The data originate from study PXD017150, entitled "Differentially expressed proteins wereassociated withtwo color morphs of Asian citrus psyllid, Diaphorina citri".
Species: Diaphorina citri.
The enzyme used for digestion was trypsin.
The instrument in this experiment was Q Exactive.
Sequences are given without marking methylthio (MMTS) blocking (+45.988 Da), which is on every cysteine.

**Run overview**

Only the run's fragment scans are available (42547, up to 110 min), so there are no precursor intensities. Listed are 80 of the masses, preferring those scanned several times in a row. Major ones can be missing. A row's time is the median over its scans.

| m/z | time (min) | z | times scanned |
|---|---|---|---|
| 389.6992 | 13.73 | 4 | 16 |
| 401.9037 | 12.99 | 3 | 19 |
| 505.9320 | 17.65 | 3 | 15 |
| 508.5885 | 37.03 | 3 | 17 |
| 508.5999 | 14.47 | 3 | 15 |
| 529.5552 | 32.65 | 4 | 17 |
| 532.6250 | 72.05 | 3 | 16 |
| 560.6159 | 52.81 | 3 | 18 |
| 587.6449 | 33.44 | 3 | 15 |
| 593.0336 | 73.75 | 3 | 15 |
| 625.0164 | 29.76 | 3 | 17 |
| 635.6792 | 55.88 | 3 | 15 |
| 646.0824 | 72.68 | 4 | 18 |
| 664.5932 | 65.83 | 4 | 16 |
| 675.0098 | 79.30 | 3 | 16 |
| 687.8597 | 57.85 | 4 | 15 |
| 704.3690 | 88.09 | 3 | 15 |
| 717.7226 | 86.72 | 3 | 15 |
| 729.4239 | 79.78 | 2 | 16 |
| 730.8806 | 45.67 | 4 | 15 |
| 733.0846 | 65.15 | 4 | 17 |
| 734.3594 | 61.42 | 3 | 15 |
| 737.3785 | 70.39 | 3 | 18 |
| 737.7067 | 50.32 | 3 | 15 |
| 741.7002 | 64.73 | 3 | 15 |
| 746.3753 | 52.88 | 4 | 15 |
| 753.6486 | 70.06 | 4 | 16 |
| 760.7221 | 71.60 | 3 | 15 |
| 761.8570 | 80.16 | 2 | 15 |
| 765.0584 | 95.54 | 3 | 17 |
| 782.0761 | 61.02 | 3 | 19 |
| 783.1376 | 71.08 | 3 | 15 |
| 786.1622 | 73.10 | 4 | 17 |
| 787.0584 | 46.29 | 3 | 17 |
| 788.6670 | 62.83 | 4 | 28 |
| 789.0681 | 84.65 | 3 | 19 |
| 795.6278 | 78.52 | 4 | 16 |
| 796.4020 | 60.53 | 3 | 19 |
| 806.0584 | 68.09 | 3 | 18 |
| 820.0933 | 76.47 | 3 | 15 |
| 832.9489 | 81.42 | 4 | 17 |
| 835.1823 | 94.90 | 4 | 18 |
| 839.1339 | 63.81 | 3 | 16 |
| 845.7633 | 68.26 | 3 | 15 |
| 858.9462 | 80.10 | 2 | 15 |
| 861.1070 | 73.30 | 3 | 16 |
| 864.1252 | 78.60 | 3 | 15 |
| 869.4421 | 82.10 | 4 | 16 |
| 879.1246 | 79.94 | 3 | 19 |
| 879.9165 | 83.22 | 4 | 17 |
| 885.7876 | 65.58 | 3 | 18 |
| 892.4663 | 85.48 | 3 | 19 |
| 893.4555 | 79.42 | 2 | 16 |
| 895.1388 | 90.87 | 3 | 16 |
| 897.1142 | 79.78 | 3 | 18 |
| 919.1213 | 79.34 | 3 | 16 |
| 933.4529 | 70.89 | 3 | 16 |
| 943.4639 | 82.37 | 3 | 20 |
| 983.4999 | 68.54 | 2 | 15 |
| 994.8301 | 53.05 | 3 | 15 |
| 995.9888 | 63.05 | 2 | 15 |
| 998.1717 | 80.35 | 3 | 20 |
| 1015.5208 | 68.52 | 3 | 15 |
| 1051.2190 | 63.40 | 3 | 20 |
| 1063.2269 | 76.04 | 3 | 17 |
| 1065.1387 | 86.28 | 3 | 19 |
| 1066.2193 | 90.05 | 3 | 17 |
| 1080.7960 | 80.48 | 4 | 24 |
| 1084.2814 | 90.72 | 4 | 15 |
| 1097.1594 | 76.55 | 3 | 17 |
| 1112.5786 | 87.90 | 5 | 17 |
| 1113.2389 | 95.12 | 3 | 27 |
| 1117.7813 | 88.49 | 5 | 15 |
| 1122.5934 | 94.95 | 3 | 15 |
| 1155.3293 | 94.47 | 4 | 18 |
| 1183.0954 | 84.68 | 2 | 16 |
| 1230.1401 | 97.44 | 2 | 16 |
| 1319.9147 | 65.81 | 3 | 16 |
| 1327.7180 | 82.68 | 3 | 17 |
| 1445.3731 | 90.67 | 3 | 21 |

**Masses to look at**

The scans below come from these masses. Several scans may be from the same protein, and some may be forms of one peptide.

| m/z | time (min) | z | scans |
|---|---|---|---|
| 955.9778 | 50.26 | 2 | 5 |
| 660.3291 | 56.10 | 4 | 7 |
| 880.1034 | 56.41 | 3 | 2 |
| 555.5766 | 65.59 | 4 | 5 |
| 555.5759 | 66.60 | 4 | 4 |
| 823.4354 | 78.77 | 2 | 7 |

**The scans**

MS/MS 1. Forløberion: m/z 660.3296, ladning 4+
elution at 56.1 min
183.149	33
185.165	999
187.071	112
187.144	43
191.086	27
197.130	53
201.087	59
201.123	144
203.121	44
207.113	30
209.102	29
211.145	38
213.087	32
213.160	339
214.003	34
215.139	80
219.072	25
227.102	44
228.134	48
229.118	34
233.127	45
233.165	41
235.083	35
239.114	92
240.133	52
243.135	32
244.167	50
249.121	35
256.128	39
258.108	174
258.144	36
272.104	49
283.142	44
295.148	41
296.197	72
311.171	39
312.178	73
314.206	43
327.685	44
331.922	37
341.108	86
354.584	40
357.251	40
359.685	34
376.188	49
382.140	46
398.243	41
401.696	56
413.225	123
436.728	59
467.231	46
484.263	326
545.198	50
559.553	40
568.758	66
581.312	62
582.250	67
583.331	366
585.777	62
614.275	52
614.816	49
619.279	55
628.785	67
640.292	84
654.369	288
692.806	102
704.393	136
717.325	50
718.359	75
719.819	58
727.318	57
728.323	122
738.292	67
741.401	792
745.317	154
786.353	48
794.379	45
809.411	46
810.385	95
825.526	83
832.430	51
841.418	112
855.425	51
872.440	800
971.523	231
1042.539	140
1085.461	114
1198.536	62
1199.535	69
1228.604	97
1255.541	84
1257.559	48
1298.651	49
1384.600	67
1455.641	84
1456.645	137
Fragment assignments: [(185.17, "a2"), (187.07, "int EG"), (187.14, "int IT-CO"), (197.13, "int IT-H2O"), (201.09, "int EA"), (201.12, "int TV"), (207.11, "y3^2+"), (213.16, "b2"), (215.14, "int IT"), (227.10, "int PE"), (228.13, "int GGL"), (229.12, "int VE"), (239.11, "int TH"), (240.13, "int SAV-H2O"), (258.11, "int GEA"), (258.14, "int SAV"), (295.15, "y2-NH3"), (296.20, "b3-H2O"), (312.18, "y2"), (314.21, "b3"), (327.69, "y6^2+"), (413.23, "y3"), (436.73, "y8^2+"), (467.23, "y4-NH3"), (484.26, "y4"), (545.20, "int EDHY"), (583.33, "y5"), (614.82, "y12^2+"), (640.29, "b12-H2O^2+"), (654.37, "y6"), (741.40, "y7"), (832.43, "y17-H2O^2+"), (841.42, "y17^2+"), (855.43, "y8-NH3"), (872.44, "y8"), (971.52, "y9"), (1042.54, "y10"), (1228.60, "y12")]
Suggested sequence: VITVEDHYPEGGLGEAVMSAVATHR, very high
From: transketolase (LOC103521815, A0A1S3DPS9)

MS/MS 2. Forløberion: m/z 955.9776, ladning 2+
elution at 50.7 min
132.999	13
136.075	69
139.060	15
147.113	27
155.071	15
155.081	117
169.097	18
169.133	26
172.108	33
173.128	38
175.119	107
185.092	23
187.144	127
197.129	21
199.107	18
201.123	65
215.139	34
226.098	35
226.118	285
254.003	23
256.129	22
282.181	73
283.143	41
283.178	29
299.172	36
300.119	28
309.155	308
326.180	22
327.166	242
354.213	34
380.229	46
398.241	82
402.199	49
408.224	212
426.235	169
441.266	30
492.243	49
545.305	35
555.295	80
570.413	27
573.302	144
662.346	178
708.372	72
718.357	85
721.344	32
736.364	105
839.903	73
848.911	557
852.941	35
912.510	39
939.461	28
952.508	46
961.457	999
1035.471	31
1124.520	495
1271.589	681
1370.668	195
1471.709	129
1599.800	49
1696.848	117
Fragment assignments: [(136.08, "immonium Y"), (155.08, "int PG"), (173.13, "int TV-CO"), (175.12, "y1"), (185.09, "int PS"), (187.14, "a2"), (197.13, "b2-H2O"), (201.12, "int TV"), (215.14, "b2"), (226.12, "int PGA"), (300.12, "int PSD"), (327.17, "int PGAT"), (426.24, "int PGATV"), (492.24, "y4"), (573.30, "y5-H2O"), (662.35, "y6"), (736.36, "y13^2+"), (839.90, "y16-H2O^2+"), (848.91, "y16^2+"), (961.46, "y9"), (1124.52, "y10"), (1271.59, "y11"), (1370.67, "y12"), (1471.71, "y13")]
Suggested sequence: TIPGATVFYPSDAVSTER, very high
From: transketolase (LOC103521815, A0A1S3DPS9)

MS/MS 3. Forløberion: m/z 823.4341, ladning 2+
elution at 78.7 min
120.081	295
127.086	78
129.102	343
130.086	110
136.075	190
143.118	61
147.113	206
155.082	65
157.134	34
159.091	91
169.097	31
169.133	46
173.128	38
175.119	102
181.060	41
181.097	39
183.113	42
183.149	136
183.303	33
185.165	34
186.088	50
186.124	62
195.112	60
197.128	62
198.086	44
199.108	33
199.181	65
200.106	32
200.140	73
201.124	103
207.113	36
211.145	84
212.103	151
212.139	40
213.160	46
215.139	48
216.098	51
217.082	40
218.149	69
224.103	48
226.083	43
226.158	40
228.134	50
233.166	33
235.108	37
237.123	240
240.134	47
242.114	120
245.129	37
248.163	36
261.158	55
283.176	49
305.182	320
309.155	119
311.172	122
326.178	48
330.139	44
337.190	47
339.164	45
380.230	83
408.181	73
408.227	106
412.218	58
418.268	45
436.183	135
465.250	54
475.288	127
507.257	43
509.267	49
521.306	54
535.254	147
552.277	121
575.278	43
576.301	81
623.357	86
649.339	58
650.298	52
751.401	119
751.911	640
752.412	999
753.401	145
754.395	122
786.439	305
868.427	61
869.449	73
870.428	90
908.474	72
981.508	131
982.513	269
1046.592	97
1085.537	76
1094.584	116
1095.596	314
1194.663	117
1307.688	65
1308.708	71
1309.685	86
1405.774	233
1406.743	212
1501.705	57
Fragment assignments: [(120.08, "immonium F"), (129.10, "y1-H2O"), (130.09, "y1-NH3"), (147.11, "y1"), (200.14, "y2-H2O"), (201.12, "y2-NH3"), (218.15, "y2"), (224.10, "b3-H2O"), (242.11, "b3"), (305.18, "y3"), (309.16, "int PPN"), (311.17, "a4"), (339.16, "b4"), (408.23, "int PPNV"), (418.27, "y4"), (436.18, "b5-NH3"), (475.29, "y5"), (521.31, "int PPNVL"), (535.25, "b6-NH3"), (552.28, "b6"), (751.40, "y14^2+"), (753.40, "y7"), (868.43, "y8"), (981.51, "y9"), (1094.58, "y10"), (1307.69, "y12")]
Suggested sequence: SGPPNVLLDMFGISAK, very high
From: transketolase (LOC103521815, A0A1S3DPS9)

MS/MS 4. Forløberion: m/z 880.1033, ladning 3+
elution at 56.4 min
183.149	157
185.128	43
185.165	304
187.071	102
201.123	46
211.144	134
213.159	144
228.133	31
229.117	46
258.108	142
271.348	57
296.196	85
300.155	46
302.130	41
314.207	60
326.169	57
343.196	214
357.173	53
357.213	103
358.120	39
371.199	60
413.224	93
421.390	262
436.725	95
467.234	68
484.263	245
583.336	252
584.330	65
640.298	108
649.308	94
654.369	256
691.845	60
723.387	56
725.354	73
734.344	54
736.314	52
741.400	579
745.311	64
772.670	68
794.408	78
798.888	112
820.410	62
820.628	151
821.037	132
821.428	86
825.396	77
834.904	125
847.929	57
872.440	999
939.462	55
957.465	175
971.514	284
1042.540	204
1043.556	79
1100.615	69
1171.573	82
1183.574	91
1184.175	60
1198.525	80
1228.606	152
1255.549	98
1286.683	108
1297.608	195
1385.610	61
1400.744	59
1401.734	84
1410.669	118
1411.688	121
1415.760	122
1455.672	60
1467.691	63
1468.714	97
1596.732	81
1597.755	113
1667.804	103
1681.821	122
The same neutral mass as scan 1, in a different charge state and at about the same time. Shared peaks include that scan's y5, y6, y7, y8, y8^2+, y9, y10 and y12.
Fragment assignments: [(185.17, "a2"), (187.07, "int EG"), (201.12, "int TV"), (213.16, "b2"), (228.13, "int GGL"), (229.12, "int VE"), (258.11, "int GEA"), (296.20, "b3-H2O"), (300.16, "int LGE"), (314.21, "b3"), (343.20, "int AVAT"), (371.20, "y7^2+"), (413.22, "y3"), (436.73, "y8^2+"), (467.23, "y4-NH3"), (484.26, "y4"), (583.34, "y5"), (640.30, "b12-H2O^2+"), (649.31, "b12^2+"), (654.37, "y6"), (723.39, "y7-H2O"), (725.35, "b14-H2O^2+"), (741.40, "y7"), (794.41, "b7"), (798.89, "b15^2+"), (825.40, "b16-H2O^2+"), (872.44, "y8"), (939.46, "b8-H2O"), (957.47, "b8"), (971.51, "y9"), (1042.54, "y10"), (1171.57, "y11"), (1183.57, "b10"), (1228.61, "y12"), (1297.61, "b12"), (1410.67, "b13"), (1467.69, "b14"), (1596.73, "b15"), (1667.80, "b16"), (1681.82, "y17")]
Suggested sequence: VITVEDHYPEGGLGEAVMSAVATHR, very high
From: transketolase (LOC103521815, A0A1S3DPS9)

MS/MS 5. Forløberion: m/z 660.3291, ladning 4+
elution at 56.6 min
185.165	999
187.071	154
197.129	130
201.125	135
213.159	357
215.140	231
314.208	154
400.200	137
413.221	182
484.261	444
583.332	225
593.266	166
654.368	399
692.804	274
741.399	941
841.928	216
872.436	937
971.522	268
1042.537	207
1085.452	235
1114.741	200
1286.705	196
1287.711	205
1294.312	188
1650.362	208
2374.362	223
Same neutral mass as scan 4, at another charge and at about the same time. The peaks in common include that scan's y3, y4, y5, y6, y7, y8, y9 and y10.
Fragment assignments: [(185.17, "a2"), (187.07, "int EG"), (197.13, "int IT-H2O"), (201.13, "int TV"), (213.16, "b2"), (215.14, "int IT"), (314.21, "b3"), (413.22, "y3"), (484.26, "y4"), (583.33, "y5"), (654.37, "y6"), (741.40, "y7"), (872.44, "y8"), (971.52, "y9"), (1042.54, "y10")]
Suggested sequence: VITVEDHYPEGGLGEAVMSAVATHR, high
From: transketolase (LOC103521815, A0A1S3DPS9)

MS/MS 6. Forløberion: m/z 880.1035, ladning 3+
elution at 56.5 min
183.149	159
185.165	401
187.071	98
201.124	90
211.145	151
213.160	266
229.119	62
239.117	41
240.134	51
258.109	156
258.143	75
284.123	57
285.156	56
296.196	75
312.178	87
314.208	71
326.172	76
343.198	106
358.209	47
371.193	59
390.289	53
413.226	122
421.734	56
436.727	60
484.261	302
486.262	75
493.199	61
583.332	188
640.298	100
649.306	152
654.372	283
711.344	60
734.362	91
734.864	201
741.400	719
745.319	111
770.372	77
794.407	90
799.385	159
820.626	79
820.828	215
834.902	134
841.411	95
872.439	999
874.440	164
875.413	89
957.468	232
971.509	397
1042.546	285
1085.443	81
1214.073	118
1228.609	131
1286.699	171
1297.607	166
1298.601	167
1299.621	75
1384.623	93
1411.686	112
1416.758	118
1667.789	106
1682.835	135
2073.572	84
Same precursor as scan 4 and at about the same time. The peaks in common include scan 4's y5, y6, y7, y8, y8^2+, y9, y10 and y12.
Fragment assignments: [(185.17, "a2"), (187.07, "int EG"), (201.12, "int TV"), (213.16, "b2"), (229.12, "int VE"), (240.13, "int SAV-H2O"), (258.11, "int GEA"), (258.14, "int SAV"), (284.12, "int PEG"), (285.16, "int GGLG"), (296.20, "b3-H2O"), (312.18, "y2"), (314.21, "b3"), (343.20, "int AVAT"), (371.19, "int LGEA"), (413.23, "y3"), (436.73, "y8^2+"), (484.26, "y4"), (486.26, "y9^2+"), (583.33, "y5"), (640.30, "b12-H2O^2+"), (649.31, "b12^2+"), (654.37, "y6"), (734.36, "b14^2+"), (741.40, "y7"), (794.41, "b7"), (841.41, "y17^2+"), (872.44, "y8"), (957.47, "b8"), (971.51, "y9"), (1042.55, "y10"), (1228.61, "y12"), (1297.61, "b12"), (1298.60, "b12 isotope"), (1667.79, "b16")]
Suggested sequence: VITVEDHYPEGGLGEAVMSAVATHR, very high
From: transketolase (LOC103521815, A0A1S3DPS9)

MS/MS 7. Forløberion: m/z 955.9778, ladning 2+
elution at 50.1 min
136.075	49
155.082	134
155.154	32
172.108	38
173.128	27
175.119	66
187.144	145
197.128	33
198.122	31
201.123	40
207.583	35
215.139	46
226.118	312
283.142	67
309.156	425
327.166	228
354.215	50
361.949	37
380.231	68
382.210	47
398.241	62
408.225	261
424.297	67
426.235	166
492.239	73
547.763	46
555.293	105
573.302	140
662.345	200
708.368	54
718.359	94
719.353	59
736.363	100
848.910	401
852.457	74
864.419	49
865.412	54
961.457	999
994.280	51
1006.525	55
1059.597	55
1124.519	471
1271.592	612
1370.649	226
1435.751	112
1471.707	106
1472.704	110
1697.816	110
Same precursor as scan 2. The peaks in common include scan 2's y6, y9, y10, y11, y12, y13, y13^2+ and y16^2+.
Fragment assignments: [(136.08, "immonium Y"), (155.08, "int PG"), (173.13, "int TV-CO"), (175.12, "y1"), (187.14, "a2"), (197.13, "b2-H2O"), (201.12, "int TV"), (215.14, "b2"), (226.12, "int PGA"), (327.17, "int PGAT"), (426.24, "int PGATV"), (492.24, "y4"), (573.30, "y5-H2O"), (662.35, "y6"), (736.36, "y13^2+"), (848.91, "y16^2+"), (961.46, "y9"), (1124.52, "y10"), (1271.59, "y11"), (1370.65, "y12"), (1471.71, "y13"), (1472.70, "y13 isotope")]
Suggested sequence: TIPGATVFYPSDAVSTER, very high
From: transketolase (LOC103521815, A0A1S3DPS9)

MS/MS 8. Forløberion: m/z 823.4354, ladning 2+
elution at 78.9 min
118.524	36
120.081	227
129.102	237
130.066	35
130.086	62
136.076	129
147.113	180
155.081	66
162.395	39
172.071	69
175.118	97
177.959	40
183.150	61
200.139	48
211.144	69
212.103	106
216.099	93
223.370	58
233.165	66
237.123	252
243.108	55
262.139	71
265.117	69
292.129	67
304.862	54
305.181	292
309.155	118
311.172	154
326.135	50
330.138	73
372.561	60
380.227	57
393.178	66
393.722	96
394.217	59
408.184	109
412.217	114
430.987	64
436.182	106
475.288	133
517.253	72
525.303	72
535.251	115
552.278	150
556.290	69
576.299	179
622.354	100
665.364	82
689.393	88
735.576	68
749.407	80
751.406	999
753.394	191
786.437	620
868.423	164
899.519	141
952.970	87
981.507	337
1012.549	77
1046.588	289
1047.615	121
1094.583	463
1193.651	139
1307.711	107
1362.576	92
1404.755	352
The same precursor as scan 3 and at about the same time. Shared peaks include that scan's y3, y5, y7, y8, y9, y10, y12 and y14^2+.
Fragment assignments: [(120.08, "immonium F"), (129.10, "y1-H2O"), (130.09, "y1-NH3"), (147.11, "y1"), (155.08, "int GP"), (200.14, "y2-H2O"), (212.10, "int PN"), (305.18, "y3"), (309.16, "int PPN"), (311.17, "int PNV"), (436.18, "b5-NH3"), (475.29, "y5"), (535.25, "b6-NH3"), (552.28, "b6"), (622.35, "y6"), (665.36, "b7"), (751.41, "y14^2+"), (753.39, "y7"), (868.42, "y8"), (981.51, "y9"), (1094.58, "y10"), (1193.65, "y11"), (1307.71, "y12"), (1404.76, "y13")]
Suggested sequence: SGPPNVLLDMFGISAK, very high
From: transketolase (LOC103521815, A0A1S3DPS9)

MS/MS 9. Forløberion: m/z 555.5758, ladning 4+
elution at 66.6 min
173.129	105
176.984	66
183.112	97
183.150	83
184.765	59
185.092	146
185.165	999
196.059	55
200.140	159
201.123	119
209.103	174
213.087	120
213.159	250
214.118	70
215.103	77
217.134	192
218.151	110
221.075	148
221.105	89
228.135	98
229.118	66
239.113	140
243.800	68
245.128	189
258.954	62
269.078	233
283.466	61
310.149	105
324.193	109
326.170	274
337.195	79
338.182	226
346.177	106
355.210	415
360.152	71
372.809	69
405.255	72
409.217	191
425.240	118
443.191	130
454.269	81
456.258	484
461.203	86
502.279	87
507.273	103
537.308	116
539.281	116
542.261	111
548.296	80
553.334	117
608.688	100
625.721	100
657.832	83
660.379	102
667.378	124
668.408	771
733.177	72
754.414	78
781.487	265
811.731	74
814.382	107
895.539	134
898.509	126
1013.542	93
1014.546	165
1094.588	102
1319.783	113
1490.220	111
Fragment assignments: [(185.09, "int DP-CO"), (185.17, "a2"), (200.14, "y2-H2O"), (201.12, "y2-NH3"), (209.10, "int HA"), (213.09, "int DP"), (213.16, "b2"), (214.12, "int VN"), (215.10, "int DV"), (217.13, "int PF-CO"), (218.15, "y2"), (221.11, "int TH-H2O"), (228.14, "int NL"), (229.12, "int ID"), (239.11, "int TH"), (245.13, "int PF"), (310.15, "int THA"), (326.17, "int IDP"), (338.18, "y3-NH3"), (346.18, "int PFT"), (355.21, "y3"), (409.22, "int VTHA"), (425.24, "b4"), (454.27, "int KPLD"), (456.26, "y4"), (461.20, "int DPFT"), (537.31, "y5-H2O"), (539.28, "int PLDVN"), (668.41, "y6"), (754.41, "b7-H2O"), (781.49, "y7"), (895.54, "y8"), (1319.78, "y12")]
Suggested sequence: VIDPFTVKPLDVNLIVTHAK, high
From: transketolase (LOC103521815, A0A1S3DPS9)

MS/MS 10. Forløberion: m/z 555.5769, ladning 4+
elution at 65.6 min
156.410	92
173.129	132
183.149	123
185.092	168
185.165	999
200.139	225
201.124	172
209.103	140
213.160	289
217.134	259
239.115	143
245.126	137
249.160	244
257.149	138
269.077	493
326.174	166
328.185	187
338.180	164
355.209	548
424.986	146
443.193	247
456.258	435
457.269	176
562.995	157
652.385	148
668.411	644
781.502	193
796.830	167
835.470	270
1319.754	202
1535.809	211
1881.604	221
The same precursor as scan 9. Shared peaks include that scan's b2, y3, y4, y6, y7 and y12.
Fragment assignments: [(185.17, "a2"), (200.14, "y2-H2O"), (201.12, "y2-NH3"), (209.10, "int HA"), (213.16, "b2"), (239.12, "int TH"), (326.17, "int IDP"), (328.19, "b3"), (338.18, "y3-NH3"), (355.21, "y3"), (456.26, "y4"), (668.41, "y6"), (781.50, "y7"), (1319.75, "y12")]
Suggested sequence: VIDPFTVKPLDVNLIVTHAK, high
From: transketolase (LOC103521815, A0A1S3DPS9)

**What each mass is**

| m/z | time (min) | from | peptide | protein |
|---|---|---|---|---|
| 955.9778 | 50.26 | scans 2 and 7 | TIPGATVFYPSDAVSTER | transketolase (A0A1S3DPS9) |
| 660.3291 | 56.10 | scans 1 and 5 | VITVEDHYPEGGLGEAVMSAVATHR | transketolase (A0A1S3DPS9) |
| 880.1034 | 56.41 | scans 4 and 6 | VITVEDHYPEGGLGEAVMSAVATHR | transketolase (A0A1S3DPS9) |
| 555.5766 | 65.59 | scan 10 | VIDPFTVKPLDVNLIVTHAK | transketolase (A0A1S3DPS9) |
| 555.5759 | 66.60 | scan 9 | VIDPFTVKPLDVNLIVTHAK | transketolase (A0A1S3DPS9) |
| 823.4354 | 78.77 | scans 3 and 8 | SGPPNVLLDMFGISAK | transketolase (A0A1S3DPS9) |

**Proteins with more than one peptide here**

- Scans 1, 2, 3, 4, 5, 6, 7, 8, 9 and 10: 4 peptides of transketolase (LOC103521815, A0A1S3DPS9). These scans cover residues 38-55, 130-149, 155-179 and 194-209 of its 221 residues.